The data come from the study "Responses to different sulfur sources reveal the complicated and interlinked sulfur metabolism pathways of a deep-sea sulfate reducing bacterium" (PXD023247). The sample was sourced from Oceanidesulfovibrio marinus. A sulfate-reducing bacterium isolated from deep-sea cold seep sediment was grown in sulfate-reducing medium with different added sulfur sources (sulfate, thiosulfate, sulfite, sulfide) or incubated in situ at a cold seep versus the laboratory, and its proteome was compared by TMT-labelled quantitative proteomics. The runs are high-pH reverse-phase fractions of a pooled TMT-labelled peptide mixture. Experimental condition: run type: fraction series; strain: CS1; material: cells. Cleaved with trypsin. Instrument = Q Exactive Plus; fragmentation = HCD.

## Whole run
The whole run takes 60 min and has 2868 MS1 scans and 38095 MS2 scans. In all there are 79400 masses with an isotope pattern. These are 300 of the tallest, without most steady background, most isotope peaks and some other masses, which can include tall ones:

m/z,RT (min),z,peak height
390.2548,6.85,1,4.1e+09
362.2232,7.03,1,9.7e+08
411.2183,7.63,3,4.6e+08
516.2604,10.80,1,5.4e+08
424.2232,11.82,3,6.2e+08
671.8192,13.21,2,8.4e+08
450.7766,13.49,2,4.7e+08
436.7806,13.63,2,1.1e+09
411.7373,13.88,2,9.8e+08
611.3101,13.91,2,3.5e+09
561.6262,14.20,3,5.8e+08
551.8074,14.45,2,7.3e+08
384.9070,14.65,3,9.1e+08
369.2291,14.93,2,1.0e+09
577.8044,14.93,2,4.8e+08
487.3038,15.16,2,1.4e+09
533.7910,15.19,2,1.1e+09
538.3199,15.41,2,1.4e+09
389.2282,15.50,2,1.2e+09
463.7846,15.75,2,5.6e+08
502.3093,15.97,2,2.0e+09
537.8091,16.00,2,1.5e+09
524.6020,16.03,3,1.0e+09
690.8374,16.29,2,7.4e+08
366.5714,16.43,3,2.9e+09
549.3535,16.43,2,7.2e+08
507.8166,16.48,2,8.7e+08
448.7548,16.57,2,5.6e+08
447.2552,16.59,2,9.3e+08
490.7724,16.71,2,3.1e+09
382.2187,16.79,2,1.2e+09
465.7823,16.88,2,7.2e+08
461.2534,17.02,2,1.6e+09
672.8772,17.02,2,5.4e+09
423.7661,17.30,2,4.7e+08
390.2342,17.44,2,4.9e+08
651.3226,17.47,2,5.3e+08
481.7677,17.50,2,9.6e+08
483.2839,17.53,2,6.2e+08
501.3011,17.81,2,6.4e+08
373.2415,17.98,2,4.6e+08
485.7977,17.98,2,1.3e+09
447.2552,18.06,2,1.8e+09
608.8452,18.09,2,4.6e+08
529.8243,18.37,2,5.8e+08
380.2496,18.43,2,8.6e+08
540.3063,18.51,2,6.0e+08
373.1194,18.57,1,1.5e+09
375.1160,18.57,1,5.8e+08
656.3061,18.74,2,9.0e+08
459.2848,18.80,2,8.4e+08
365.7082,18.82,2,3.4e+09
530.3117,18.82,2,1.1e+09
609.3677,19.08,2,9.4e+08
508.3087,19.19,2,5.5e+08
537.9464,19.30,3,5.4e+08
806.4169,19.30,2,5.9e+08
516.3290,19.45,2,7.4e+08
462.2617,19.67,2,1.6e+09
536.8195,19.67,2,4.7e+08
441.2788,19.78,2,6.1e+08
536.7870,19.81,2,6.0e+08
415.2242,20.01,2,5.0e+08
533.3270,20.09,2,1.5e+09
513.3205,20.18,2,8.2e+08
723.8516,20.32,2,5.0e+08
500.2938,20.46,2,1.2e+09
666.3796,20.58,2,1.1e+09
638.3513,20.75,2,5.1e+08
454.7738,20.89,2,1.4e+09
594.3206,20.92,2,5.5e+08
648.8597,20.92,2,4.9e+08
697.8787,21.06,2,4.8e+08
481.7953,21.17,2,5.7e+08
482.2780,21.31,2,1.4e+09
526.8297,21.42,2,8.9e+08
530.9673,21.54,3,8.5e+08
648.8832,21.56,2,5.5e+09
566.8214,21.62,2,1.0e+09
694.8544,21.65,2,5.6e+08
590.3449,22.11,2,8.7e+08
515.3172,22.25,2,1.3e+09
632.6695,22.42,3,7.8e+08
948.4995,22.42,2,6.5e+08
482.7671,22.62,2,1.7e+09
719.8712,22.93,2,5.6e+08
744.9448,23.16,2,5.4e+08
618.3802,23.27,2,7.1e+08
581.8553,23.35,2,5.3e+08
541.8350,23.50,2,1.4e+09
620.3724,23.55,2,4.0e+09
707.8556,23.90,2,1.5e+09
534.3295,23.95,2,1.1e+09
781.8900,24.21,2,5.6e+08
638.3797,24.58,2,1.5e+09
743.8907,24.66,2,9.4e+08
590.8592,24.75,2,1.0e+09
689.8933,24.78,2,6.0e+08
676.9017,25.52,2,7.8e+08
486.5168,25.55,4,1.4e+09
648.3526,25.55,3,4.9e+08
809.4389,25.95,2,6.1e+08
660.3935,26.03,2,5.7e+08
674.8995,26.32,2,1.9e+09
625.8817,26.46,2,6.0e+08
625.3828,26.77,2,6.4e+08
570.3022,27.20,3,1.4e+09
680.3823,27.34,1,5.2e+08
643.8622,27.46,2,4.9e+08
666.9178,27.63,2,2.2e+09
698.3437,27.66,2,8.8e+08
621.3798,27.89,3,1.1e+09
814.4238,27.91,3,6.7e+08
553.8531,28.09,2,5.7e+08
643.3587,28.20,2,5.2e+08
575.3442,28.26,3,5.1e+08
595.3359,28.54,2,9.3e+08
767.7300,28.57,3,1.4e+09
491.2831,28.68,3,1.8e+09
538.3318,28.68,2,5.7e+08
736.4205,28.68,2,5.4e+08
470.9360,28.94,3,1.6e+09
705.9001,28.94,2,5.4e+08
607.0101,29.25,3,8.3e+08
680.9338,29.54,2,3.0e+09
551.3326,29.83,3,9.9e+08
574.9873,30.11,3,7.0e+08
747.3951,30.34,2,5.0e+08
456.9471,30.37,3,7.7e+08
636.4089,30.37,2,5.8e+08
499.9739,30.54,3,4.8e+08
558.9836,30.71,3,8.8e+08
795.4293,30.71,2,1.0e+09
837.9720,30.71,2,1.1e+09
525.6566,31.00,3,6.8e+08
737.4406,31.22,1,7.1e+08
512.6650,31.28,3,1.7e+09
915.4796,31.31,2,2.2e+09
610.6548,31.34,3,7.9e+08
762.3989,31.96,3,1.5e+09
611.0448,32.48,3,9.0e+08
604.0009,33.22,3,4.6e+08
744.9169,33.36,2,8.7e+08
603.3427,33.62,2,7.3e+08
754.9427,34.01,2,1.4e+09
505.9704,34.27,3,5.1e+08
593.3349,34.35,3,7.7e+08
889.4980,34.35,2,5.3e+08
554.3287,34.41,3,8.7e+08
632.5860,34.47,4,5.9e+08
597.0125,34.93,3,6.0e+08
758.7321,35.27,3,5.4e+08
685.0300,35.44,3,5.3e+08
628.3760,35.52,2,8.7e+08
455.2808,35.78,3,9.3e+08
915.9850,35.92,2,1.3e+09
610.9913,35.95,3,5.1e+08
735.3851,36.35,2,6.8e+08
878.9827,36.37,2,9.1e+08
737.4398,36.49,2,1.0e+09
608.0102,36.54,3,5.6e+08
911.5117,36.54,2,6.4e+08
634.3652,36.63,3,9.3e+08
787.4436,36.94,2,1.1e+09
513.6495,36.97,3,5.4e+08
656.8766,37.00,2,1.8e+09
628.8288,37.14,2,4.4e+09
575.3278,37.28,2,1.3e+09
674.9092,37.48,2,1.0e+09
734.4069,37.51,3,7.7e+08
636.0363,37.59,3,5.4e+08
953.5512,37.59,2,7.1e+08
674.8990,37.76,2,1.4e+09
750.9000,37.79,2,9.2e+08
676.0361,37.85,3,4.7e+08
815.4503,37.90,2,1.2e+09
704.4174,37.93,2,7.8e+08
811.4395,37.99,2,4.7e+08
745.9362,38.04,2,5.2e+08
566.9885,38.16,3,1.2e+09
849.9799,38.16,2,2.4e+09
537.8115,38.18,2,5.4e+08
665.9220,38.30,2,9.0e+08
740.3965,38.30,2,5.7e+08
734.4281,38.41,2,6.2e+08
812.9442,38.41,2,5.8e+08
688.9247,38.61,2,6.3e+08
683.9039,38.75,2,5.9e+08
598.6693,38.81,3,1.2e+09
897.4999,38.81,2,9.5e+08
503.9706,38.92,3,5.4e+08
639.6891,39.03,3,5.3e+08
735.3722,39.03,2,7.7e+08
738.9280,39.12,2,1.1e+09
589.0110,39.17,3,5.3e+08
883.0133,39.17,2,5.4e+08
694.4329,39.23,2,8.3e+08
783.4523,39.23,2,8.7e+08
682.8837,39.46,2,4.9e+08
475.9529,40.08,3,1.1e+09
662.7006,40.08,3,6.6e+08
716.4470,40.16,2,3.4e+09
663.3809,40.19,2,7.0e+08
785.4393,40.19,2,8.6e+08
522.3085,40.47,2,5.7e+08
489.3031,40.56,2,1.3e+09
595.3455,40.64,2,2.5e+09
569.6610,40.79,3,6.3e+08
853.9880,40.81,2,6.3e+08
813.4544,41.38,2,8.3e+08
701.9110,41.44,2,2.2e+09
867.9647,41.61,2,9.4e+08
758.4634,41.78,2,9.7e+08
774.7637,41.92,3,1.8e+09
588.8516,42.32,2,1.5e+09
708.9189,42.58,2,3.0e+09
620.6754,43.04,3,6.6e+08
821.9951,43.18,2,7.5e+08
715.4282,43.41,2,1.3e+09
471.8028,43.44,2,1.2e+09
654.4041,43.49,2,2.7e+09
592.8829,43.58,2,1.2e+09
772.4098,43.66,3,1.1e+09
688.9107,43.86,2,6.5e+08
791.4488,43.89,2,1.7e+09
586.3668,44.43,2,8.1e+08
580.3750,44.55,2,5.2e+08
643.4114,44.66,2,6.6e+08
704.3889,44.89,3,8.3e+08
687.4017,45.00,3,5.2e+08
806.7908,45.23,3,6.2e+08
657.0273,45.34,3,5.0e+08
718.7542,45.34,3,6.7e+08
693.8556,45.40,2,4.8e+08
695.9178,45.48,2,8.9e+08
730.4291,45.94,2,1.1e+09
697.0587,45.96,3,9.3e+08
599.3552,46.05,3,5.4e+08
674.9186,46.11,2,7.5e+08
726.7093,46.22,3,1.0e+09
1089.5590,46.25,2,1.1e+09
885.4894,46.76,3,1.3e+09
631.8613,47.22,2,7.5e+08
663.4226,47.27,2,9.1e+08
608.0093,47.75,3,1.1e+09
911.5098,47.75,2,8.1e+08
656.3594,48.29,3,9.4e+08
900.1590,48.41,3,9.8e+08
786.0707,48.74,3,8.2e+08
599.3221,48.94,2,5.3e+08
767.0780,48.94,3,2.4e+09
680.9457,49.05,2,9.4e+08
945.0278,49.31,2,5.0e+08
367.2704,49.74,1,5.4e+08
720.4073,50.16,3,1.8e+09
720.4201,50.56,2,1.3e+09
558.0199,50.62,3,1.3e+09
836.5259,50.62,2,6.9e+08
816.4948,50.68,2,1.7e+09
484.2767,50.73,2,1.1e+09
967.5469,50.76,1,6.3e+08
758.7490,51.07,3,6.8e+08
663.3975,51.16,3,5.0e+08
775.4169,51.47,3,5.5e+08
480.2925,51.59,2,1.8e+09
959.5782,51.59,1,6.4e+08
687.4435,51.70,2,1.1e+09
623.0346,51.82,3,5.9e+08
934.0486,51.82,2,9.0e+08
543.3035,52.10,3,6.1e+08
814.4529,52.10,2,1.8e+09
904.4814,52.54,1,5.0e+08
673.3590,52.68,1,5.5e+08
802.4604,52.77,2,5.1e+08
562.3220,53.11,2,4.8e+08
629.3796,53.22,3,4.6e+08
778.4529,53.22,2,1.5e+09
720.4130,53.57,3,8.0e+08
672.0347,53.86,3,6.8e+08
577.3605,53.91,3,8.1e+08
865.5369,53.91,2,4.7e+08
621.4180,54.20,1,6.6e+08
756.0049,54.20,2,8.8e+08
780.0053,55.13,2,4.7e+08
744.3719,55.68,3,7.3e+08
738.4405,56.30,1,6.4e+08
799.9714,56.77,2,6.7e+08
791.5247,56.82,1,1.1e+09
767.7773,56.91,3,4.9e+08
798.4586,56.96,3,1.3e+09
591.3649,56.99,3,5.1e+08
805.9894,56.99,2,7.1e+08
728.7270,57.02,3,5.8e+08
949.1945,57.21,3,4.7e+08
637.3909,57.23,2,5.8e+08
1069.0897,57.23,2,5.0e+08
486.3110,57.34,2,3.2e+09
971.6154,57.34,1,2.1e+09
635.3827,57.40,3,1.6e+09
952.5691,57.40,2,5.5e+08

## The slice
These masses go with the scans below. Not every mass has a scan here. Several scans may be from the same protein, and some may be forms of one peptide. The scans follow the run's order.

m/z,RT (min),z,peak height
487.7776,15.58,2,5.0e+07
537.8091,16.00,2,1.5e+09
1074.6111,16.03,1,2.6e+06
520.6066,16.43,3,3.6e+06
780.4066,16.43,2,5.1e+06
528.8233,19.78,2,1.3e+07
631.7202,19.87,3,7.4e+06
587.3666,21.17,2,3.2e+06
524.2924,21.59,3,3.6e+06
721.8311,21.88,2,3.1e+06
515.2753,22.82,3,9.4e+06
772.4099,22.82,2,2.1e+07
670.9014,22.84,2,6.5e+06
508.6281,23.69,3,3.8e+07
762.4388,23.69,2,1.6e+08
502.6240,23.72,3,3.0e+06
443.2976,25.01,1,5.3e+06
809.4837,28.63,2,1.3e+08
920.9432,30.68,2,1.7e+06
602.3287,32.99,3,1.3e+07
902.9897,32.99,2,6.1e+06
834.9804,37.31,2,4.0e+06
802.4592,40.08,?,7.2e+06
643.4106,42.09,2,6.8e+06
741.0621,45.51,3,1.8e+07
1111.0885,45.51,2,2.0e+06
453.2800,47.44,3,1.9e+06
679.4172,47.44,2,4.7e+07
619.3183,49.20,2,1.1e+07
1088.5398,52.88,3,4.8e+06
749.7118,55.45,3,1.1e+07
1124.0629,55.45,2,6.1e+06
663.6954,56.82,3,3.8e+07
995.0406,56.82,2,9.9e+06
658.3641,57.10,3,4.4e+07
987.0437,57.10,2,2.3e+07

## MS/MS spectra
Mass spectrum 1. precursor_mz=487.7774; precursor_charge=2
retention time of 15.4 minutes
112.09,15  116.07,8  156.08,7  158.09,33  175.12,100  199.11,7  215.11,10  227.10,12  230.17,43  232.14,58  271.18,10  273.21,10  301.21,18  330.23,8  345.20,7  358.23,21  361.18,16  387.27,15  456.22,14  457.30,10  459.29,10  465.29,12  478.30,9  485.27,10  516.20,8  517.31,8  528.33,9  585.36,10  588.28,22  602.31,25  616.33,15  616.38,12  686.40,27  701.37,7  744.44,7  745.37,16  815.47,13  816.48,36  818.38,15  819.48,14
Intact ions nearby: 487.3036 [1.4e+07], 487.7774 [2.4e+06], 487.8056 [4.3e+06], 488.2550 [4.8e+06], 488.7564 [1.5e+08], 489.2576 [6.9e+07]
Fragment assignments: 175.12 y1 | 230.17 tag ion | 158.09 y1-17 | 588.28 b4 | 387.27 y3 | 112.09 imm R-17 | 485.27 y4-17 | 701.37 b5 | 345.20 b1
Likeliest peptide: [+229.1629]-DGADIVR, 0.45; something unlisted, 0.55
Source protein: Precorrin-2 C(20)-methyltransferase (cobI, A0ABX6NEV3), if the peptide is right
Probably co-isolated: [+229.1629]-QVAGTLR [z=2] - 457.30 b2 | 517.31 y5 | 528.33 b3 | 585.36 b4 | 616.38 y6 | 686.40 b5

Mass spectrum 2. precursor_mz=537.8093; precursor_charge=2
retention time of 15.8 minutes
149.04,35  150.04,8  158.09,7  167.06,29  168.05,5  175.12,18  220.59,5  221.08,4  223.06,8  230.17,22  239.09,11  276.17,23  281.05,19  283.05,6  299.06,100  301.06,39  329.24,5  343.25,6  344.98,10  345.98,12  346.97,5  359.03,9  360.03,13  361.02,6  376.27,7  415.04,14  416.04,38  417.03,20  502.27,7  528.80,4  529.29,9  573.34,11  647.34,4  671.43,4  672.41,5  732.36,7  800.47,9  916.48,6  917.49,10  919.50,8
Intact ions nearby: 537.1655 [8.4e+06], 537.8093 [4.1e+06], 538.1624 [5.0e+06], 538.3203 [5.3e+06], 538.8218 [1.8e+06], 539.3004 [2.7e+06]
Fragment assignments: 230.17 tag ion | 175.12 y1 | 573.34 b3 | 529.29 precursor-17^2 | 158.09 y1-17 | 502.27 y4 | 732.36 y6 | 343.25 b1 | 672.41 b4 | 528.80 precursor-18^2
Likeliest peptide: [+229.1629]-LTEVNNR, 0.90
Source protein: Chemotaxis protein CheA (E8L03_05850, A0ABX6ND03)

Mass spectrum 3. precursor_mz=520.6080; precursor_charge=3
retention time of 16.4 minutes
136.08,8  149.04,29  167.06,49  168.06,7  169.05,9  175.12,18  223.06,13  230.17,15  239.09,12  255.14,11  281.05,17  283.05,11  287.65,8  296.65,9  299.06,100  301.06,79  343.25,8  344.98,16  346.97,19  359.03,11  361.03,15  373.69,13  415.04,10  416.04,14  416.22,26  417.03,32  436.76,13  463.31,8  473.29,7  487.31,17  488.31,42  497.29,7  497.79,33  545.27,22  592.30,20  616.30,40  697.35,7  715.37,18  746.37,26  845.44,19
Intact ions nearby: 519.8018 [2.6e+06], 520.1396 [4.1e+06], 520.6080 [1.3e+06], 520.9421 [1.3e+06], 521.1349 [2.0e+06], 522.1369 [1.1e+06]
Fragment assignments: 616.30 y6 | 746.37 b6 | 416.22 y4 | 545.27 y5 | 592.30 b4 | 845.44 b7 | 715.37 y7 | 175.12 y1 | 230.17 tag ion | 255.14 y2-17
Likeliest peptide: [+229.1629]-AM[+15.9949]SGPGVVAEGSPR, 0.99
Source protein: Trehalose-binding protein (DQK91_15315, A0A6P1ZDQ5)

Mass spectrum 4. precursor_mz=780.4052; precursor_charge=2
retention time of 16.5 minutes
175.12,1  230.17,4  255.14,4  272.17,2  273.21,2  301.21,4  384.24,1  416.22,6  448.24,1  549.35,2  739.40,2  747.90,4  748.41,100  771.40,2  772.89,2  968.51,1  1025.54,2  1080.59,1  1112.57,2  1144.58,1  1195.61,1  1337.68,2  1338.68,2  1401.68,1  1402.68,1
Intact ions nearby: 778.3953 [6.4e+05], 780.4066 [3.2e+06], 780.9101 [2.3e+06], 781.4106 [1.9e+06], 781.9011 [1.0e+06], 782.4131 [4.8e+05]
Fragment assignments: 748.41 precursor-64^2 | 416.22 y4 | 230.17 tag ion | 301.21 b1 | 255.14 y2-17 | 1025.54 y11 | 272.17 y2 | 273.21 a1 | 771.40 precursor-18^2 | 1112.57 y12 | 175.12 y1 | 448.24 b2 | 1080.59 b10-64 | 1195.61 y13-64 | 1144.58 b10 | 384.24 b2-64 | 968.51 y10
Likeliest peptide: [+229.1629]-AM[+15.9949]SGPGVVAEGSPR, 0.99
Source protein: Trehalose-binding protein (DQK91_15315, A0A6P1ZDQ5)

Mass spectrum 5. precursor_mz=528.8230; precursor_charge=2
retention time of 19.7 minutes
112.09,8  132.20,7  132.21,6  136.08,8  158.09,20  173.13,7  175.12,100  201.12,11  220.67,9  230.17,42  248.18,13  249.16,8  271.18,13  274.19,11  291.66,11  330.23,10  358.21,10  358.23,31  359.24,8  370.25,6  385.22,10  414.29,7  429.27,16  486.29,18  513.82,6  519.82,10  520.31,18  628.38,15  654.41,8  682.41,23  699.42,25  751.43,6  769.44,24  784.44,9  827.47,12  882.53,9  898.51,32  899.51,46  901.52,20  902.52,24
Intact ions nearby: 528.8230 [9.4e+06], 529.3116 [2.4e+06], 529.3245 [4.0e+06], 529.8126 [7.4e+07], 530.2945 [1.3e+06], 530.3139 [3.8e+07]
Fragment assignments: 175.12 y1 | 230.17 tag ion | 358.23 b1 | 699.42 y7 | 769.44 b6 | 682.41 b5 | 158.09 y1-17 | 520.31 precursor-17^2 | 486.29 b3 | 429.27 b2 | 628.38 y6 | 271.18 y2-17 | 201.12 int. SL | 330.23 a1 | 519.82 precursor-18^2 | 358.21 y3-17 | 882.53 b7 | 112.09 imm R-17 | 654.41 a5 | 173.13 int. SL-28 | 751.43 b6-18
Likeliest peptide: [+229.1629]-QAGPVSLR, 0.99
Source protein: PilZ domain-containing protein (E8L03_20450, A0ABX6NKJ8)

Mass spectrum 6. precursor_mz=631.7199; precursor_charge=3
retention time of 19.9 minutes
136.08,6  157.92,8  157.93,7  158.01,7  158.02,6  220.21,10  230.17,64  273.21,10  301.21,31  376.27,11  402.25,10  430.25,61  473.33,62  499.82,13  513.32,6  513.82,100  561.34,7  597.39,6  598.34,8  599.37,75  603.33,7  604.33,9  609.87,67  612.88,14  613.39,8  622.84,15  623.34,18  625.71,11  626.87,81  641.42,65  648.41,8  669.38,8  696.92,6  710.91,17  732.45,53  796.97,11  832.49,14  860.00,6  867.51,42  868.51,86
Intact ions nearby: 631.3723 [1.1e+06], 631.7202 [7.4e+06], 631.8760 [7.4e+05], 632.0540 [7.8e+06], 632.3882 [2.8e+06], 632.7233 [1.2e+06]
Fragment assignments: 513.82 b6^2 | 626.87 b8^2 | 641.42 y4 | 230.17 tag ion | 473.33 y2 | 430.25 b2 | 732.45 y10^2 | 867.51 y6 | 301.21 b1 | 710.91 b10^2 | 376.27 y1 | 796.97 y11^2 | 625.71 precursor-18^3 | 273.21 a1 | 402.25 a2 | 598.34 b4 | 669.38 b5 | 648.41 y8^2 | 597.39 int. PAAK[+229.1629]
Likeliest peptide: [+229.1629]-AEPAAK[+229.1629]PEPAPK[+229.1629], 0.99
Source protein: Chemotaxis protein CheA (E8L03_05850, A0ABX6ND03)

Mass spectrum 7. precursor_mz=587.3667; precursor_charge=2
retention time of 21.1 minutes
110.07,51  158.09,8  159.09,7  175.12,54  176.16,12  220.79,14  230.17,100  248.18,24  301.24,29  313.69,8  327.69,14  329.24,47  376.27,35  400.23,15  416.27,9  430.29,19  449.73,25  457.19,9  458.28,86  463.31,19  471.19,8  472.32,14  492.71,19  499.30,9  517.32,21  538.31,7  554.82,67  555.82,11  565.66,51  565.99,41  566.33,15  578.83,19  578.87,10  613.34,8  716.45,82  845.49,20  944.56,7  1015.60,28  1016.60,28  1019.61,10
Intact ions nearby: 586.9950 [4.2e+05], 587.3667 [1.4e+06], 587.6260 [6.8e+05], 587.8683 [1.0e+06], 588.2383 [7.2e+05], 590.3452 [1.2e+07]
Fragment assignments: 230.17 tag ion | 458.28 b2 | 716.45 y5 | 329.24 b1 | 376.27 y1 | 301.24 a1 | 845.49 y6 | 463.31 y2 | 430.29 a2
Likeliest peptide: [+229.1629]-VEPGVSK[+229.1629], 0.98
Source protein: Trehalose-binding protein (DQK91_15315, A0A6P1ZDQ5)

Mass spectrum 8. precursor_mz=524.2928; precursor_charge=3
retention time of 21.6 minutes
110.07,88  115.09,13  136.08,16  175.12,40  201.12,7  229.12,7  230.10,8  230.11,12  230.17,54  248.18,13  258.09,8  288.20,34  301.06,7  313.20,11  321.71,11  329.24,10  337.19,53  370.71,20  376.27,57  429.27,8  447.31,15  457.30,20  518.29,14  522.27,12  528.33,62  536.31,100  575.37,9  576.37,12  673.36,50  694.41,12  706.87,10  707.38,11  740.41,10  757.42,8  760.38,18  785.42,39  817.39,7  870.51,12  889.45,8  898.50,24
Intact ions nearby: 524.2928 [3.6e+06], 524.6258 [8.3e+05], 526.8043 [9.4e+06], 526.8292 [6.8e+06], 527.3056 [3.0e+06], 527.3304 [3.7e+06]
Fragment assignments: 536.31 y2 | 110.07 imm H | 528.33 b3 | 376.27 y1 | 230.17 tag ion | 337.19 y3^2 | 673.36 y3 | 785.42 b5 | 898.50 b6 | 457.30 b2 | 518.29 b7^2 | 522.27 y6^2 | 870.51 a6 | 329.24 b1 | 258.09 int. PC[+57.0215] | 230.10 int. PC[+57.0215]-28 | 757.42 a5
Likeliest peptide: [+229.1629]-VQAPC[+57.0215]IHC[+57.0215]K[+229.1629], 0.99
Source protein: PilZ domain-containing protein (E8L03_20450, A0ABX6NKJ8)

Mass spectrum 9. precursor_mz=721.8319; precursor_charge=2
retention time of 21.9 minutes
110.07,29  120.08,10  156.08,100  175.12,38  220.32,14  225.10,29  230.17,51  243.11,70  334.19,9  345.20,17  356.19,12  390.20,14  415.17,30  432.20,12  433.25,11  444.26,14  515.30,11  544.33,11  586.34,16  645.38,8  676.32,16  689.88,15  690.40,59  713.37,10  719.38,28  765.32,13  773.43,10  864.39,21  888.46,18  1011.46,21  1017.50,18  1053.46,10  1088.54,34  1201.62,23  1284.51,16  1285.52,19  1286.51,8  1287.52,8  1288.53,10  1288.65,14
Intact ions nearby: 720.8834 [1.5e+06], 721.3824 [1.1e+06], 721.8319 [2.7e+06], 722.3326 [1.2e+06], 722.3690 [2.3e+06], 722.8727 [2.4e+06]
Fragment assignments: 230.17 tag ion | 175.12 y1 | 415.17 y3-17 | 1011.46 b7 | 864.39 b6 | 390.20 b1 | 765.32 b5 | 432.20 y3 | 1053.46 y9 | 120.08 imm F
Likeliest peptide: [+229.1629]-C[+57.0215]SC[+57.0215]GAVFPC[+57.0215]R, 0.99
Source protein: PilZ domain-containing protein (E8L03_20450, A0ABX6NKJ8)

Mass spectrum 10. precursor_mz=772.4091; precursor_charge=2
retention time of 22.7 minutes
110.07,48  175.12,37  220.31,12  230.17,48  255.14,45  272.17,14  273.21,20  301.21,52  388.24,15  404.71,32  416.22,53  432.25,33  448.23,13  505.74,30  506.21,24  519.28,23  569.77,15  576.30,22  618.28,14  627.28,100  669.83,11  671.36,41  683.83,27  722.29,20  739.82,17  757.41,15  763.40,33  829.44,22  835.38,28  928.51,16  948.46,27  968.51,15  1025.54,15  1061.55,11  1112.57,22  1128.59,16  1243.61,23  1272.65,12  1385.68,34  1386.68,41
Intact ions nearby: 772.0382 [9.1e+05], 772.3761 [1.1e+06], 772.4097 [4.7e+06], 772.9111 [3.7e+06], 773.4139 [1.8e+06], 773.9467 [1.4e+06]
Against scan 4, this peptide measures about 15.99 Da lighter. The peaks in common include that scan's b1, y1, y2, y4, y10, y11 and y12. Moved by the same mass: that scan's b2 to 432.25, b10 to 1128.59.
Fragment assignments: 416.22 y4 | 301.21 b1 | 230.17 tag ion | 255.14 y2-17 | 175.12 y1 | 763.40 precursor-18^2 | 432.25 b2 | 519.28 b3 | 1243.61 y13 | 829.44 b7 | 1112.57 y12 | 576.30 b4 | 273.21 a1 | 1128.59 b10 | 928.51 b8 | 1025.54 y11 | 968.51 y10 | 272.17 y2 | 1272.65 b12
Likeliest peptide: [+229.1629]-AMSGPGVVAEGSPR, 0.99
Source protein: Trehalose-binding protein (DQK91_15315, A0A6P1ZDQ5)

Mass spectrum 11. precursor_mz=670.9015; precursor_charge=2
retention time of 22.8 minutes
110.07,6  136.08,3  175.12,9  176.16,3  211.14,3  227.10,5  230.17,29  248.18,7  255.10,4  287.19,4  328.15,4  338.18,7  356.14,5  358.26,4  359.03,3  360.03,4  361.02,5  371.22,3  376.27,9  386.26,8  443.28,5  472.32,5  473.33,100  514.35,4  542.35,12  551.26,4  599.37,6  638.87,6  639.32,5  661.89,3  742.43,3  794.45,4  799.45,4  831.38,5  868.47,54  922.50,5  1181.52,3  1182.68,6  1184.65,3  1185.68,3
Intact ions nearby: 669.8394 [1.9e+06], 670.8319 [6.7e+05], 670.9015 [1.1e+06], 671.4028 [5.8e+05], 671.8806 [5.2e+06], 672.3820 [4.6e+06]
Fragment assignments: 473.33 y2 | 868.47 b8 | 230.17 tag ion | 542.35 b4 | 376.27 y1 | 386.26 b2 | 599.37 b5 | 443.28 b3 | 799.45 y6 | 514.35 a4 | 287.19 b1 | 358.26 a2 | 742.43 y5
Likeliest peptide: [+229.1629]-GVGVGPGDPK[+229.1629], 0.99
Source protein: Precorrin-2 C(20)-methyltransferase (cobI, A0ABX6NEV3)

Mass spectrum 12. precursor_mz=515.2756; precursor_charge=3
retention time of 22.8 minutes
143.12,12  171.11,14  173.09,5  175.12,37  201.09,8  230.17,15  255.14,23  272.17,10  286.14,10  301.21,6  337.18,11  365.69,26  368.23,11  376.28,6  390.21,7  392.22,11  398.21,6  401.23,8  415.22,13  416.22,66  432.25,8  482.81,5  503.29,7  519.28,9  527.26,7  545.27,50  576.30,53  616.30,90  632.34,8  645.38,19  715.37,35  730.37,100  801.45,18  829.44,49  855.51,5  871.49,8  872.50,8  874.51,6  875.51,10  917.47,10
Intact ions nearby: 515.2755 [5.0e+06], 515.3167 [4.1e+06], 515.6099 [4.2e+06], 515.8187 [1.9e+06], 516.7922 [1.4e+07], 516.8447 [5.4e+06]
Same neutral mass as scan 10, in a different charge state and at about the same time. Recurring here: scan 10's b1, b2, b3, b4, b7, y1, y2 and y4.
Fragment assignments: 730.37 b6 | 616.30 y6 | 416.22 y4 | 576.30 b4 | 545.27 y5 | 829.44 b7 | 175.12 y1 | 715.37 y7 | 255.14 y2-17 | 801.45 a7 | 230.17 tag ion | 171.11 int. VA | 143.12 int. VA-28 | 272.17 y2 | 519.28 b3 | 201.09 int. AE | 432.25 b2 | 527.26 y5-18 | 301.21 b1 | 398.21 y4-18 | 173.09 int. AE-28
Likeliest peptide: [+229.1629]-AMSGPGVVAEGSPR, 0.99
Source protein: Trehalose-binding protein (DQK91_15315, A0A6P1ZDQ5)

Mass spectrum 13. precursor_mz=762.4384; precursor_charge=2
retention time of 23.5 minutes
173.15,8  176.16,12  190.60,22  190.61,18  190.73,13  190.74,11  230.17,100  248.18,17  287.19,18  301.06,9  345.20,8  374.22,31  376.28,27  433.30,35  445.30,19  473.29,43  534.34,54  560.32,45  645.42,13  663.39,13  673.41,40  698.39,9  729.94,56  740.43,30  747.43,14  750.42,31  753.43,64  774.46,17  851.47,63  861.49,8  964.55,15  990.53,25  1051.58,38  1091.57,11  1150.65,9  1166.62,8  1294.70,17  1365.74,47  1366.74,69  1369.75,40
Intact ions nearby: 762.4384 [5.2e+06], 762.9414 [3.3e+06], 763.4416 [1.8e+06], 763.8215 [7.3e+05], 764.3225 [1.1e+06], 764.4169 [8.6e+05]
Fragment assignments: 230.17 tag ion | 753.43 precursor-18^2 | 851.47 y6 | 534.34 y3 | 560.32 b4 | 473.29 b3 | 673.41 b5 | 1051.58 y8 | 433.30 y2 | 750.42 y5 | 374.22 b2 | 376.28 y1 | 990.53 b8 | 445.30 a3 | 287.19 b1 | 774.46 b6 | 964.55 y7 | 645.42 a5 | 663.39 y4 | 1091.57 b9 | 1150.65 y9 | 861.49 b7
Likeliest peptide: [+229.1629]-GSVSITSETGK[+229.1629], 0.99
Source protein: Chemotaxis protein CheA (E8L03_05850, A0ABX6ND03)

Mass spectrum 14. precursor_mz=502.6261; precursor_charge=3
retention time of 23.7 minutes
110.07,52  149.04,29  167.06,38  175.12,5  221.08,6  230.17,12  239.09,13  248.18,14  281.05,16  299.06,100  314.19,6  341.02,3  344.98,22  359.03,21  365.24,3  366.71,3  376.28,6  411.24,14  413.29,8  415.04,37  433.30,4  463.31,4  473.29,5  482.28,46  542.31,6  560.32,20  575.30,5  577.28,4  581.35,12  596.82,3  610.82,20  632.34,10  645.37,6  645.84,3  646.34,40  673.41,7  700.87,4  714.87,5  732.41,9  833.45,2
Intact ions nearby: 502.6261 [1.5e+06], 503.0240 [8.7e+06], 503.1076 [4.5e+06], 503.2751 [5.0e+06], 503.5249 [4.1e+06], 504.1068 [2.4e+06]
Fragment assignments: 560.32 b4 | 230.17 tag ion | 732.41 y5 | 673.41 b5 | 542.31 b4-18 | 314.19 y4-18^2 | 376.28 y1 | 473.29 b3 | 433.30 y2 | 366.71 y5^2 | 833.45 y6
Likeliest peptide: [+229.1629]-GSVSITSET[-18.0106]GK[+229.1629], 0.20; [+229.1629]-GSVSITSE[-18.0106]TGK[+229.1629], 0.10; [+229.1629]-GSVSITS[-18.0106]ETGK[+229.1629], 0.10; something unlisted, 0.60
Too few site-determining ions to place the modification firmly.
Source protein: Chemotaxis protein CheA (E8L03_05850, A0ABX6ND03), if the peptide is right

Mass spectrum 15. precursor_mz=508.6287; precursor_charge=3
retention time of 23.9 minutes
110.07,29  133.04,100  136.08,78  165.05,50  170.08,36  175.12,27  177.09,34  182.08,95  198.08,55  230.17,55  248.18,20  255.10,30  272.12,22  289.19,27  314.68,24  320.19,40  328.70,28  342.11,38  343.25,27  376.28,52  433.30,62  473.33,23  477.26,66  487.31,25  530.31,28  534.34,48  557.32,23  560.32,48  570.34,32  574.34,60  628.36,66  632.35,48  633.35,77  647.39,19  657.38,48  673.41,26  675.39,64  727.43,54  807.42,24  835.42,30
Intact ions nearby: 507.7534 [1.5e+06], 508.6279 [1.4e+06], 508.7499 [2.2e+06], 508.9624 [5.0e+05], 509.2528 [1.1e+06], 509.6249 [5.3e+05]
Same neutral mass as scan 13, at another charge and at about the same time. Shared peaks include scan 13's b4, b5, y1, y2 and y3.
Fragment assignments: 433.30 y2 | 230.17 tag ion | 376.28 y1 | 534.34 y3 | 560.32 b4 | 673.41 b5
Likeliest peptide: [+229.1629]-GSVSITSETGK[+229.1629], 0.90
Source protein: Chemotaxis protein CheA (E8L03_05850, A0ABX6ND03)

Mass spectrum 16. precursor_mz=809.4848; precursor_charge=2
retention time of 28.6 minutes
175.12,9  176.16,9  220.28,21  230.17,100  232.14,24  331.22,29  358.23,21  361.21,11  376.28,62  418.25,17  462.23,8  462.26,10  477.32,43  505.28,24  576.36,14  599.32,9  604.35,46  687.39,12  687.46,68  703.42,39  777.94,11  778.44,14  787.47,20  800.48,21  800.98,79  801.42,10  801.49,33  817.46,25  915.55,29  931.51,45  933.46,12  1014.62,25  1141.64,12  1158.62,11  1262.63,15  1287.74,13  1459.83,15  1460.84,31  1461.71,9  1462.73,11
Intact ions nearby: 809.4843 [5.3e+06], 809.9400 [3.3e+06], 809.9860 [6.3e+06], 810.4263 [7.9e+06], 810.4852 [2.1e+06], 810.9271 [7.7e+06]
Fragment assignments: -
Likeliest peptide: no reliable match
Several fragments fit a peptide of similar m/z: [+229.1629]-QSLEASLAETEGR [z=2] - 175.12 y1 | 232.14 y2 | 462.23 y4 | 687.39 b4 | 933.46 y9 | 1158.62 b9 | 1262.63 y12

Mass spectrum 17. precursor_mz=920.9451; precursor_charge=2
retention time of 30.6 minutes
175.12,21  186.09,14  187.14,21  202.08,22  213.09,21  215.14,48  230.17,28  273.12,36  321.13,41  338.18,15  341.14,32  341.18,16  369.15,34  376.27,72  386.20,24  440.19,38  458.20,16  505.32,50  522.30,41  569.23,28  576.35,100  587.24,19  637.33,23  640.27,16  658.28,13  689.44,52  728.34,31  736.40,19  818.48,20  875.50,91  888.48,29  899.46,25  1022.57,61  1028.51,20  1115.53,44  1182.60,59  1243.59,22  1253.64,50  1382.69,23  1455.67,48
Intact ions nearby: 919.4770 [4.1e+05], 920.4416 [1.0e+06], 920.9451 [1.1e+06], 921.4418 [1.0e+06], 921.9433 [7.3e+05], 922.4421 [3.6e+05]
Fragment assignments: 1455.67 y12 | 215.14 b2 | 1115.53 y9 | 522.30 y4 | 273.12 int. TGN | 341.14 int. PDQ | 728.34 y12^2 | 899.46 y7 | 386.20 b4 | 637.33 y5 | 1243.59 y10 | 187.14 a2 | 175.12 y1 | 1028.51 y8 | 736.40 y6 | 338.18 y2
Likeliest peptide: LTGNPDQSEYVDALYR, 0.99
Source protein: Chemotaxis protein CheA (E8L03_05850, A0ABX6ND03)

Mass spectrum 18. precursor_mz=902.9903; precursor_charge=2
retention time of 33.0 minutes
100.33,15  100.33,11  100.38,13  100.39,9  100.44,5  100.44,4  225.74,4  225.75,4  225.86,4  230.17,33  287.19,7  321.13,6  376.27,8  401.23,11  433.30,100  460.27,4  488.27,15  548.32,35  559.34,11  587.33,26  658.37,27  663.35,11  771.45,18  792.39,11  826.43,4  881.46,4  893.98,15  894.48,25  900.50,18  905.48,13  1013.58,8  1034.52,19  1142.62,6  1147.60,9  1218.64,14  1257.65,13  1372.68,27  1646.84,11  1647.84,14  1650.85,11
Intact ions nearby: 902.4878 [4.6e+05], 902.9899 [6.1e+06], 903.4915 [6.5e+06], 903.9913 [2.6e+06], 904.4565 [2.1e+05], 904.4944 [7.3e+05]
Fragment assignments: 433.30 y2 | 548.32 y3 | 230.17 tag ion | 658.37 b5 | 1372.68 b11 | 587.33 b4 | 894.48 precursor-17^2 | 1034.52 y7 | 771.45 b6 | 900.50 b7 | 488.27 b3 | 893.98 precursor-18^2 | 1218.64 y9 | 1257.65 b10 | 905.48 y6 | 663.35 y4 | 559.34 a4 | 792.39 y5 | 401.23 b2 | 1147.60 y8 | 376.27 y1 | 1013.58 b8 | 287.19 b1 | 1142.62 b9 | 460.27 a3
Likeliest peptide: [+229.1629]-GNSVAIEIEDDGK[+229.1629], 0.99
Source protein: Chemotaxis protein CheA (E8L03_05850, A0ABX6ND03)

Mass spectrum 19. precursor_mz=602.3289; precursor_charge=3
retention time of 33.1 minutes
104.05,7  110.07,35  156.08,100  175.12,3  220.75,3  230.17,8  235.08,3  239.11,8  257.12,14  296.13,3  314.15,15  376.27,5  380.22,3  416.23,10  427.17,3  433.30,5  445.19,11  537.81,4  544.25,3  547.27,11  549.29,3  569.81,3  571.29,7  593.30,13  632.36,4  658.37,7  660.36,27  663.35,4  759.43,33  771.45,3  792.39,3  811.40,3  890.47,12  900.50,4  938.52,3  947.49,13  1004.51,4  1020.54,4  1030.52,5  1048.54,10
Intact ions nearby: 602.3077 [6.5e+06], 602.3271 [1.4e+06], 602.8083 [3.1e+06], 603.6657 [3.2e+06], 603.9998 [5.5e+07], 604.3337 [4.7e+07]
The same neutral mass as scan 18, in a different charge state and at about the same time. Recurring here: scan 18's b5, b6, b7, y1, y2, y4 and y5.
Fragment assignments: 230.17 tag ion | 658.37 b5 | 376.27 y1 | 433.30 y2 | 900.50 b7 | 663.35 y4 | 771.45 b6 | 792.39 y5
Likeliest peptide: [+229.1629]-GNSVAIEIEDDGK[+229.1629], 0.90
Source protein: Chemotaxis protein CheA (E8L03_05850, A0ABX6ND03)

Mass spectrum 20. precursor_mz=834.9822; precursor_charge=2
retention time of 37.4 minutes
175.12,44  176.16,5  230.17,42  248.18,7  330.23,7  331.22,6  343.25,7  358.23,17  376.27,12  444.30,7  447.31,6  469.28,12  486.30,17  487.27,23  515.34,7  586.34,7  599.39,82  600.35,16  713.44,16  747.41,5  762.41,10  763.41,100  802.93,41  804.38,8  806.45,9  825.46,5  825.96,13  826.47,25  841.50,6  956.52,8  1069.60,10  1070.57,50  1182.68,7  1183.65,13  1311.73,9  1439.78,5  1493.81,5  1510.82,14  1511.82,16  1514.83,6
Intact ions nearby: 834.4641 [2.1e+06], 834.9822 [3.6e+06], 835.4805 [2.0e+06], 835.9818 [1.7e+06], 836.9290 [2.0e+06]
Fragment assignments: 599.39 y5 | 1070.57 b7 | 175.12 y1 | 230.17 tag ion | 826.47 precursor-17^2 | 487.27 b2 | 358.23 b1 | 486.30 y4 | 600.35 b3 | 713.44 b4 | 1183.65 b8 | 469.28 y4-17 | 1069.60 y9 | 1311.73 y11 | 956.52 y8 | 1182.68 y10 | 330.23 a1 | 841.50 b5
Likeliest peptide: [+229.1629]-QEIIQNDLPLTR, 0.99
Source protein: diguanylate cyclase (DQK91_10450, A0A6P1ZFQ7)

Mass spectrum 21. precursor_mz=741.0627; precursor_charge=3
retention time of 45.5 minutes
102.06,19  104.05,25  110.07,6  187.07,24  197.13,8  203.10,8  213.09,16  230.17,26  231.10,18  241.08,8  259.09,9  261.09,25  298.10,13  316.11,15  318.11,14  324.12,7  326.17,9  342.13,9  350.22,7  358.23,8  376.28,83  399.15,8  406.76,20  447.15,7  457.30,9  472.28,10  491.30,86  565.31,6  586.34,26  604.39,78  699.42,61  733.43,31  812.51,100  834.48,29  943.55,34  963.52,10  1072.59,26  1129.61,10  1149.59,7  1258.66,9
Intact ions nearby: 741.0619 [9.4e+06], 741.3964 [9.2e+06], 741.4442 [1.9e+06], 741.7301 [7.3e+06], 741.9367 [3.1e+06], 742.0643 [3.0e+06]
Fragment assignments: 812.51 b5 | 491.30 y2 | 376.28 y1 | 604.39 y3 | 699.42 b4 | 943.55 b6 | 733.43 y4 | 834.48 y5 | 1072.59 b7 | 230.17 tag ion | 586.34 b3 | 104.05 imm M | 261.09 int. ME | 187.07 int. EG | 102.06 imm E | 231.10 int. ET | 213.09 int. ET-18 | 316.11 int. EGE | 318.11 int. MEG | 298.10 int. EGE-18 | 1129.61 b8 | 963.52 y6 | 1258.66 b9 | 457.30 b2 | 259.09 int. EE | 358.23 b1 | 241.08 int. EE-18 | 203.10 int. ET-28 | 447.15 int. MEGE | 1149.59 y8
Likeliest peptide: [+229.1629]-QVELIMEGEETELDK[+229.1629], 0.99
Source protein: Chemotaxis protein CheA (E8L03_05850, A0ABX6ND03)

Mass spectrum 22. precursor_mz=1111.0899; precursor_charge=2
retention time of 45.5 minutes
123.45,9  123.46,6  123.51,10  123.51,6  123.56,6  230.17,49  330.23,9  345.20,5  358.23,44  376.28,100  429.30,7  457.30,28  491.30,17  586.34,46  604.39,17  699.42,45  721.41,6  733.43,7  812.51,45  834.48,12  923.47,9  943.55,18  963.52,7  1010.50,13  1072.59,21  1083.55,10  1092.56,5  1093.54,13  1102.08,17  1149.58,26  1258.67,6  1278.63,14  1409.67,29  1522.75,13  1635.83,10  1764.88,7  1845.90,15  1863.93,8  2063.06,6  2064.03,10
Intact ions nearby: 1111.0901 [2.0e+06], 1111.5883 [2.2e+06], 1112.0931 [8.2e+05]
Same neutral mass as scan 21, at another charge and at about the same time. Recurring here: that scan's b7, y1, y2, y3, y4, y5, y6 and y8.
Fragment assignments: 376.28 y1 | 230.17 tag ion | 586.34 b3 | 812.51 b5 | 699.42 b4 | 358.23 b1 | 1409.67 y10 | 457.30 b2 | 1149.58 y8 | 1072.59 b7 | 943.55 b6 | 491.30 y2 | 604.39 y3 | 1102.08 precursor-18^2 | 1845.90 b14 | 1278.63 y9 | 1522.75 y11 | 834.48 y5 | 1635.83 y12 | 330.23 a1 | 923.47 y14-18^2 | 1863.93 y14 | 1764.88 y13 | 963.52 y6 | 733.43 y4 | 429.30 a2 | 1092.56 y7
Likeliest peptide: [+229.1629]-QVELIMEGEETELDK[+229.1629], 0.99
Source protein: Chemotaxis protein CheA (E8L03_05850, A0ABX6ND03)

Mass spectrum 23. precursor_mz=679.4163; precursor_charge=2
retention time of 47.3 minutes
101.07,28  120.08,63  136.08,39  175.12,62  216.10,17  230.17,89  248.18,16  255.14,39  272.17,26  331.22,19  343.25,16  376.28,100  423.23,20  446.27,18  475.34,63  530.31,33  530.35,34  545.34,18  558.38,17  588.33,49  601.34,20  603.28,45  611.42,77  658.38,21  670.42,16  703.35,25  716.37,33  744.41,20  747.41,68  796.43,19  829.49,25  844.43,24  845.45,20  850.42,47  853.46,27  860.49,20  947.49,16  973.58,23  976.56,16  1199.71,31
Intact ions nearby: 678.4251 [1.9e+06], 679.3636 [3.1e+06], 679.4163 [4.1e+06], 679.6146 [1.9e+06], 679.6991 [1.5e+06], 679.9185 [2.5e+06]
Fragment assignments: 230.17 tag ion | 611.42 y5 | 747.41 b5 | 175.12 y1 | 255.14 y2-17 | 272.17 y2 | 973.58 b7 | 860.49 b6 | 331.22 b1 | 670.42 precursor-18^2
Likeliest peptide: [+229.1629]-TTSLDILLPR, 0.99
Source protein: Trehalose-binding protein (DQK91_15315, A0A6P1ZDQ5)
Probably co-isolated: [+229.1629]-DEEISQQFGNLVTLGR [z=3] - 446.27 y4 | 545.34 y5 | 603.28 b3 | 716.37 b4 | 829.49 y8 | 976.56 y9

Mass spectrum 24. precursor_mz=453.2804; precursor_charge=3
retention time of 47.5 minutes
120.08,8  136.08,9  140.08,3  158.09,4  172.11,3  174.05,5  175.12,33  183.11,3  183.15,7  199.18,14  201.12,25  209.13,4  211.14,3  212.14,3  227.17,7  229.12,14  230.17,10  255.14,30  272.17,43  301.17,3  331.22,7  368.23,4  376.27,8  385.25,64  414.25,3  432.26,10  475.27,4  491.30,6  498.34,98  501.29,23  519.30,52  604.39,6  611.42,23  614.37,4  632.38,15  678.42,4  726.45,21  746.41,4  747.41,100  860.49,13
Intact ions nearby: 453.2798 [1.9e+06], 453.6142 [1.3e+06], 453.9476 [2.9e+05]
Same neutral mass as scan 23, in a different charge state and at about the same time. Shared peaks include that scan's b1, b5, b6, y1, y2 and y5.
Fragment assignments: 747.41 b5 | 498.34 y4 | 385.25 y3 | 519.30 b3 | 272.17 y2 | 175.12 y1 | 255.14 y2-17 | 201.12 int. SL | 501.29 b3-18 | 611.42 y5 | 726.45 y6 | 632.38 b4 | 229.12 int. LD | 199.18 int. IL-28 | 860.49 b6 | 432.26 b2 | 230.17 tag ion | 227.17 int. IL | 331.22 b1 | 183.15 int. LP-28 | 604.39 a4 | 491.30 a3 | 158.09 y1-17 | 368.23 y3-17 | 614.37 b4-18 | 183.11 int. SL-18 | 414.25 b2-18 | 211.14 int. LP
Likeliest peptide: [+229.1629]-TTSLDILLPR, 0.99
Source protein: Trehalose-binding protein (DQK91_15315, A0A6P1ZDQ5)

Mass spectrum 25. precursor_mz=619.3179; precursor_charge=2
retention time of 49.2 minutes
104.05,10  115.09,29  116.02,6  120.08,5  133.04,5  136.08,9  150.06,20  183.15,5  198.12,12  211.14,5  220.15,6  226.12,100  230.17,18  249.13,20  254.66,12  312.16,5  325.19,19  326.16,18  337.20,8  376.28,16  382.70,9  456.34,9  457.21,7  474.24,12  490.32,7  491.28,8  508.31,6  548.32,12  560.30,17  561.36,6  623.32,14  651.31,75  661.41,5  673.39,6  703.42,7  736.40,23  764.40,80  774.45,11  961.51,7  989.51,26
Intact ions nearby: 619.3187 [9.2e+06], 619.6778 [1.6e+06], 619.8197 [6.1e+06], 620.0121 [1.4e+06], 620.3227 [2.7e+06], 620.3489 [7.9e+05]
Fragment assignments: 226.12 int. PQ | 764.40 b4 | 651.31 b3 | 989.51 b6 | 736.40 a4 | 150.06 y1 | 249.13 y2 | 325.19 int. PQV | 230.17 tag ion | 623.32 a3 | 198.12 int. PQ-28 | 474.24 y4 | 104.05 imm M | 491.28 b2 | 457.21 y4-17 | 961.51 a6 | 211.14 int. LP | 120.08 imm F | 133.04 imm C(cam) | 183.15 int. LP-28
Likeliest peptide: [+229.1629]-FNC[+57.0215]LPQVM, 0.98
Source protein: Trehalose-binding protein (DQK91_15315, A0A6P1ZDQ5)

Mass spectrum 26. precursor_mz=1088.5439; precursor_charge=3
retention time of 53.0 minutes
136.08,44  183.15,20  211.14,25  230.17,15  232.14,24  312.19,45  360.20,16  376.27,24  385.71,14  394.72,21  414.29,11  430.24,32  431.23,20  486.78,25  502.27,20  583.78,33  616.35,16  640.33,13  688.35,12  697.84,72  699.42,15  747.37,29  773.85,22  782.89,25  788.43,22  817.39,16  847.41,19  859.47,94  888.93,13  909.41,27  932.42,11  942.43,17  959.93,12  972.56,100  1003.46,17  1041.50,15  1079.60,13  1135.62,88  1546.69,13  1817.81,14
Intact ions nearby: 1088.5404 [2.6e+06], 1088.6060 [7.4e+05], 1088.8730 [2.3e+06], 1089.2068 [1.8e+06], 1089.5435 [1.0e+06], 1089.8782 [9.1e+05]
Fragment assignments: 697.84 b10^2 | 583.78 b8^2 | 747.37 b11^2 | 782.89 b12^2 | 847.41 b13^2 | 942.43 y8 | 230.17 tag ion | 1041.50 y9 | 640.33 b9^2 | 888.93 b14-18^2
Likeliest peptide: [+229.1629]-NLEEHGEQIDVAETAQNLVETTFAM[+15.9949]AR picked at isotope +2, 0.90
Source protein: Chemotaxis protein CheA (E8L03_05850, A0ABX6ND03)

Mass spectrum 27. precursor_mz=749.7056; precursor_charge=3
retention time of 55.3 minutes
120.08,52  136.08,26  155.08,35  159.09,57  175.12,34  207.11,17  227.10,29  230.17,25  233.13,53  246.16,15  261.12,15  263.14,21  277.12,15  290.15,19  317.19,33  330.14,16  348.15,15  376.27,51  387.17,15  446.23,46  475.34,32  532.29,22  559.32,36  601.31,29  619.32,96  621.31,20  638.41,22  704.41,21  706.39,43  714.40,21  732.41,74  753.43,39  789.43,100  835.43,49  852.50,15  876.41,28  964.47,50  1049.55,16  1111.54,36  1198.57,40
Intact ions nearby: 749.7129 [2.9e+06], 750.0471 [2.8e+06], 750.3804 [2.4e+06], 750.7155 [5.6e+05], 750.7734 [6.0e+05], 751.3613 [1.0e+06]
Fragment assignments: 789.43 b7 | 619.32 b5 | 732.41 b6 | 233.13 int. PY-28 | 120.08 imm F | 964.47 y8 | 835.43 y7 | 446.23 y4 | 706.39 y6 | 1198.57 y10 | 1111.54 y9 | 559.32 y5 | 155.08 int. GP | 175.12 y1 | 317.19 y3 | 601.31 b5-18 | 136.08 imm Y | 230.17 tag ion | 532.29 b4 | 714.40 b6-18 | 704.41 a6 | 330.14 int. PYS-18 | 1049.55 b9 | 261.12 int. PY | 348.15 int. PYS | 277.12 int. FE | 246.16 y2
Likeliest peptide: [+229.1629]-SAGSSIGPYSFEEFIEAAR, 0.90
Source protein: Trehalose-binding protein (DQK91_15315, A0A6P1ZDQ5)

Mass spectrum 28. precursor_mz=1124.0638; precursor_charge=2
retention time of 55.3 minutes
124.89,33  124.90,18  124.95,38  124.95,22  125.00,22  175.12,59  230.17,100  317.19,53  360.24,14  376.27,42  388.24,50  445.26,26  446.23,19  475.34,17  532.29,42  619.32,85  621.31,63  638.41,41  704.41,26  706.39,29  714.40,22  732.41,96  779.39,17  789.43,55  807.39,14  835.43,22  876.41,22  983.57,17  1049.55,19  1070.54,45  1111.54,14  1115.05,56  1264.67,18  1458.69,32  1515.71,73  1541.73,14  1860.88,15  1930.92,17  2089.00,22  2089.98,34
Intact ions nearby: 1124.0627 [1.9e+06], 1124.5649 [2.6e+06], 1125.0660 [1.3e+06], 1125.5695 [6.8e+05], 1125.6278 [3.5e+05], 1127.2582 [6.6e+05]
The same neutral mass as scan 27, at another charge and at about the same time. Recurring here: scan 27's b7, b9, y1, y3, y4, y6, y7 and y9.
Fragment assignments: 230.17 tag ion | 732.41 b6 | 619.32 b5 | 1515.71 y13 | 175.12 y1 | 1115.05 precursor-18^2 | 789.43 b7 | 317.19 y3 | 388.24 b2 | 532.29 b4 | 1458.69 y12 | 706.39 y6 | 445.26 b3 | 704.41 a6 | 835.43 y7 | 714.40 b6-18 | 1049.55 b9 | 446.23 y4 | 1930.92 b16 | 1541.73 b13 | 360.24 a2 | 1111.54 y9
Likeliest peptide: [+229.1629]-SAGSSIGPYSFEEFIEAAR, 0.99
Source protein: Trehalose-binding protein (DQK91_15315, A0A6P1ZDQ5)

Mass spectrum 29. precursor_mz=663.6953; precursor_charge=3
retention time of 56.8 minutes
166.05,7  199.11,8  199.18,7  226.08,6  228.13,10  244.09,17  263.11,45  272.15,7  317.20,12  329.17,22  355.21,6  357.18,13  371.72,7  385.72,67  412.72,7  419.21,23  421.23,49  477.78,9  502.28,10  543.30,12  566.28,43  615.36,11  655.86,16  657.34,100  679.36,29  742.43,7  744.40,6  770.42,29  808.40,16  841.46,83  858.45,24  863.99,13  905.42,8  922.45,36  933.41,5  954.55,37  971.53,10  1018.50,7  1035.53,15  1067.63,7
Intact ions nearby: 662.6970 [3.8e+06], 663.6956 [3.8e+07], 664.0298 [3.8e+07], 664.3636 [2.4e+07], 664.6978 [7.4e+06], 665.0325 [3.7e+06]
Fragment assignments: 657.34 b4 | 841.46 b6 | 263.11 y2 | 566.28 y4 | 954.55 b7 | 922.45 y7 | 679.36 y5 | 770.42 b5 | 858.45 y7-64 | 419.21 y3 | 244.09 int. EN | 808.40 y6 | 1035.53 y8 | 863.99 b13^2 | 357.18 int. ENL | 543.30 b3 | 317.20 b1 | 615.36 y5-64 | 228.13 int. NL | 502.28 y4-64 | 971.53 y8-64 | 199.11 y2-64 | 905.42 y7-17 | 166.05 y1 | 742.43 a5 | 1067.63 b8 | 1018.50 y8-17 | 744.40 y6-64 | 226.08 int. EN-18 | 355.21 y3-64
Likeliest peptide: [+229.1629]-SPENLALLNEIFRPM[+15.9949], 0.99
Source protein: Chemotaxis protein CheA (E8L03_05850, A0ABX6ND03)

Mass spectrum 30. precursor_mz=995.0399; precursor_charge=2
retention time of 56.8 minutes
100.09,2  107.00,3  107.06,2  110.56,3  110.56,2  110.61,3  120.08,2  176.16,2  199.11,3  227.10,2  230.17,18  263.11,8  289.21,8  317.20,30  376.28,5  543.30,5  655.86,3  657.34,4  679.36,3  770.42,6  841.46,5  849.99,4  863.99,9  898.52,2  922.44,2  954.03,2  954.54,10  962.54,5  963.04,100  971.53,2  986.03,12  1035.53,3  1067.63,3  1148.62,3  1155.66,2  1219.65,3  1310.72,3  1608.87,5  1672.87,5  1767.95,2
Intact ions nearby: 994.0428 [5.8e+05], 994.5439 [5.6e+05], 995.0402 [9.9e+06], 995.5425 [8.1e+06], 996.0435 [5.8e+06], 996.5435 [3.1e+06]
The same neutral mass as scan 29, at another charge and at about the same time. The peaks in common include that scan's b6, b7, b8, b13^2, y2, y5, y7 and y8.
Fragment assignments: 963.04 precursor-64^2 | 317.20 b1 | 230.17 tag ion | 986.03 precursor-18^2 | 954.54 b7 | 863.99 b13^2 | 263.11 y2 | 289.21 a1 | 770.42 b5 | 1608.87 y14-64 | 841.46 b6 | 543.30 b3 | 1672.87 y14 | 657.34 b4 | 1035.53 y8 | 1067.63 b8 | 199.11 y2-64 | 679.36 y5 | 1310.72 b10 | 1219.65 y10 | 1148.62 y9 | 922.44 y7 | 1155.66 y10-64 | 971.53 y8-64 | 227.10 int. PE | 120.08 imm F
Likeliest peptide: [+229.1629]-SPENLALLNEIFRPM[+15.9949], 0.90; [+229.1629]-SPENLALLNEIFRP[+15.9949]M, 0.10
Too few site-determining ions to place the modification firmly.
Source protein: Chemotaxis protein CheA (E8L03_05850, A0ABX6ND03)

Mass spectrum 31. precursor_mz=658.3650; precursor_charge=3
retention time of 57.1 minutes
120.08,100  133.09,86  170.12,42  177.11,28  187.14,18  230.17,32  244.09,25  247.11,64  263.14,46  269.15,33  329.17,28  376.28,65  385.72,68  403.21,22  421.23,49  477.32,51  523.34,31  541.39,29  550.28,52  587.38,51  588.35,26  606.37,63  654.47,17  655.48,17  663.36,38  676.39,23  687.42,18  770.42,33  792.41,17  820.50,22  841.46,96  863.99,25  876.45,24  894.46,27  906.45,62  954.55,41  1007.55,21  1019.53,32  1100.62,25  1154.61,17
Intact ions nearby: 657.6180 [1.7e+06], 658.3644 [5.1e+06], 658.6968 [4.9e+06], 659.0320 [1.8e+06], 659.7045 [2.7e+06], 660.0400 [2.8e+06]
Against scan 29, the neutral mass is about 15.99 Da lighter. The peaks in common include scan 29's b5, b6, b7 and b13^2. Moved by the same mass: scan 29's y2 to 247.11, y3 to 403.21, y4 to 550.28, y5 to 663.36, y6 to 792.41.
Fragment assignments: 120.08 imm F | 841.46 b6 | 247.11 y2 | 906.45 y7 | 550.28 y4 | 954.55 b7 | 663.36 y5 | 770.42 b5 | 230.17 tag ion | 1019.53 y8 | 863.99 b13^2 | 403.21 y3 | 792.41 y6
Likeliest peptide: [+229.1629]-SPENLALLNEIFRPM, 0.99
Source protein: Chemotaxis protein CheA (E8L03_05850, A0ABX6ND03)

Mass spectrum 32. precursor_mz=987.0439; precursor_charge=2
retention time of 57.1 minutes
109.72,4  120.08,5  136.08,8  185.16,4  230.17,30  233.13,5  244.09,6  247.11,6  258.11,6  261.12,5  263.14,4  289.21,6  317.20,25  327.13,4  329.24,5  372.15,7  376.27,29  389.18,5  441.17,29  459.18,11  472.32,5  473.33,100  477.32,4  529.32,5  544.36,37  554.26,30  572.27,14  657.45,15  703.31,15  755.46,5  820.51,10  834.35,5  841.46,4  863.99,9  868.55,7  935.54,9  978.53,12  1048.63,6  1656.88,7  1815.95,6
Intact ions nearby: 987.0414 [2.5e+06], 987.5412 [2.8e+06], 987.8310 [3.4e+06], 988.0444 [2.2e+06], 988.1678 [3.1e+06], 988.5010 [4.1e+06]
Fragment assignments: 230.17 tag ion | 317.20 b1 | 978.53 precursor-17^2 | 863.99 b13^2 | 1656.88 y14 | 289.21 a1 | 247.11 y2 | 120.08 imm F | 841.46 b6
Likeliest peptide: [+229.1629]-SPENLALLNEIFRPM, 0.45; something unlisted, 0.55
Source protein: Chemotaxis protein CheA (E8L03_05850, A0ABX6ND03), if the peptide is right

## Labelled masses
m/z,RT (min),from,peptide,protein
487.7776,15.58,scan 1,[+229.1629]-DGADIVR (only a guess),"cobI, if the peptide is right"
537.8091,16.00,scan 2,[+229.1629]-LTEVNNR,Chemotaxis protein CheA (A0ABX6ND03)
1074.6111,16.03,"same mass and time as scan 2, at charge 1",[+229.1629]-LTEVNNR,Chemotaxis protein CheA (A0ABX6ND03)
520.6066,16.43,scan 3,[+229.1629]-AM[+15.9949]SGPGVVAEGSPR,Trehalose-binding protein (A0A6P1ZDQ5)
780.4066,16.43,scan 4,[+229.1629]-AM[+15.9949]SGPGVVAEGSPR,Trehalose-binding protein (A0A6P1ZDQ5)
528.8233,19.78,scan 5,[+229.1629]-QAGPVSLR,PilZ domain-containing protein (A0ABX6NKJ8)
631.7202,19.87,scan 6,[+229.1629]-AEPAAK[+229.1629]PEPAPK[+229.1629],Chemotaxis protein CheA (A0ABX6ND03)
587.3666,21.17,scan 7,[+229.1629]-VEPGVSK[+229.1629],Trehalose-binding protein (A0A6P1ZDQ5)
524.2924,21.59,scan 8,[+229.1629]-VQAPC[+57.0215]IHC[+57.0215]K[+229.1629],PilZ domain-containing protein (A0ABX6NKJ8)
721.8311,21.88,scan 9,[+229.1629]-C[+57.0215]SC[+57.0215]GAVFPC[+57.0215]R,PilZ domain-containing protein (A0ABX6NKJ8)
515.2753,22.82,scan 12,[+229.1629]-AMSGPGVVAEGSPR,Trehalose-binding protein (A0A6P1ZDQ5)
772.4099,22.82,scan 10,[+229.1629]-AMSGPGVVAEGSPR,Trehalose-binding protein (A0A6P1ZDQ5)
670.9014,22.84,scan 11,[+229.1629]-GVGVGPGDPK[+229.1629],cobI
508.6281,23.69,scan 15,[+229.1629]-GSVSITSETGK[+229.1629],Chemotaxis protein CheA (A0ABX6ND03)
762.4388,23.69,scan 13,[+229.1629]-GSVSITSETGK[+229.1629],Chemotaxis protein CheA (A0ABX6ND03)
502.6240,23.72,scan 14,[+229.1629]-GSVSITSET[-18.0106]GK[+229.1629] (only a guess),"Chemotaxis protein CheA (A0ABX6ND03), if the peptide is right"
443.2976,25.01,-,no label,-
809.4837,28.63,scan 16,no label,-
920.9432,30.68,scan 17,LTGNPDQSEYVDALYR,Chemotaxis protein CheA (A0ABX6ND03)
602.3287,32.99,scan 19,[+229.1629]-GNSVAIEIEDDGK[+229.1629],Chemotaxis protein CheA (A0ABX6ND03)
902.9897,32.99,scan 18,[+229.1629]-GNSVAIEIEDDGK[+229.1629],Chemotaxis protein CheA (A0ABX6ND03)
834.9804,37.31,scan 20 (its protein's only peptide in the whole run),[+229.1629]-QEIIQNDLPLTR,diguanylate cyclase (A0A6P1ZFQ7) (rests on one peptide)
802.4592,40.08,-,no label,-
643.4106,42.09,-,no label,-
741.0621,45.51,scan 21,[+229.1629]-QVELIMEGEETELDK[+229.1629],Chemotaxis protein CheA (A0ABX6ND03)
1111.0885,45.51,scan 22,[+229.1629]-QVELIMEGEETELDK[+229.1629],Chemotaxis protein CheA (A0ABX6ND03)
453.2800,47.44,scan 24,[+229.1629]-TTSLDILLPR,Trehalose-binding protein (A0A6P1ZDQ5)
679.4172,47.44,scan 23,[+229.1629]-TTSLDILLPR,Trehalose-binding protein (A0A6P1ZDQ5)
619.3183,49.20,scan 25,[+229.1629]-FNC[+57.0215]LPQVM,Trehalose-binding protein (A0A6P1ZDQ5)
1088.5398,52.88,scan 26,[+229.1629]-NLEEHGEQIDVAETAQNLVETTFAM[+15.9949]AR picked at isotope +2,Chemotaxis protein CheA (A0ABX6ND03)
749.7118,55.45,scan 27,[+229.1629]-SAGSSIGPYSFEEFIEAAR,Trehalose-binding protein (A0A6P1ZDQ5)
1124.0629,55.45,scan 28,[+229.1629]-SAGSSIGPYSFEEFIEAAR,Trehalose-binding protein (A0A6P1ZDQ5)
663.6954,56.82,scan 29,[+229.1629]-SPENLALLNEIFRPM[+15.9949],Chemotaxis protein CheA (A0ABX6ND03)
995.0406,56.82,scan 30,[+229.1629]-SPENLALLNEIFRPM[+15.9949] (site uncertain),Chemotaxis protein CheA (A0ABX6ND03)
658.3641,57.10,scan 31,[+229.1629]-SPENLALLNEIFRPM,Chemotaxis protein CheA (A0ABX6ND03)
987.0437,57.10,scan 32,[+229.1629]-SPENLALLNEIFRPM (only a guess),"Chemotaxis protein CheA (A0ABX6ND03), if the peptide is right"

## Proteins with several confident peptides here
- Scans 2, 6, 13, 15, 17, 18, 19, 21, 22, 26, 29, 30 and 31: 8 peptides of Chemotaxis protein CheA (E8L03_05850, A0ABX6ND03). These scans cover residues 35-49, 398-413, 526-537, 626-652, 690-704, 751-763, 830-840 and 885-891 of its 991 residues. Scans 14 and 32 may belong here too.
- Scans 3, 4, 7, 10, 12, 23, 24, 25, 27 and 28: 5 peptides of Trehalose-binding protein (DQK91_15315, A0A6P1ZDQ5). These scans cover residues 13-31, 233-239, 289-302, 326-333 and 508-517 of its 553 residues.
- Scans 5, 8 and 9: 3 peptides of PilZ domain-containing protein (E8L03_20450, A0ABX6NKJ8). These scans cover residues 38-45, 267-276 and 416-424 of its 555 residues.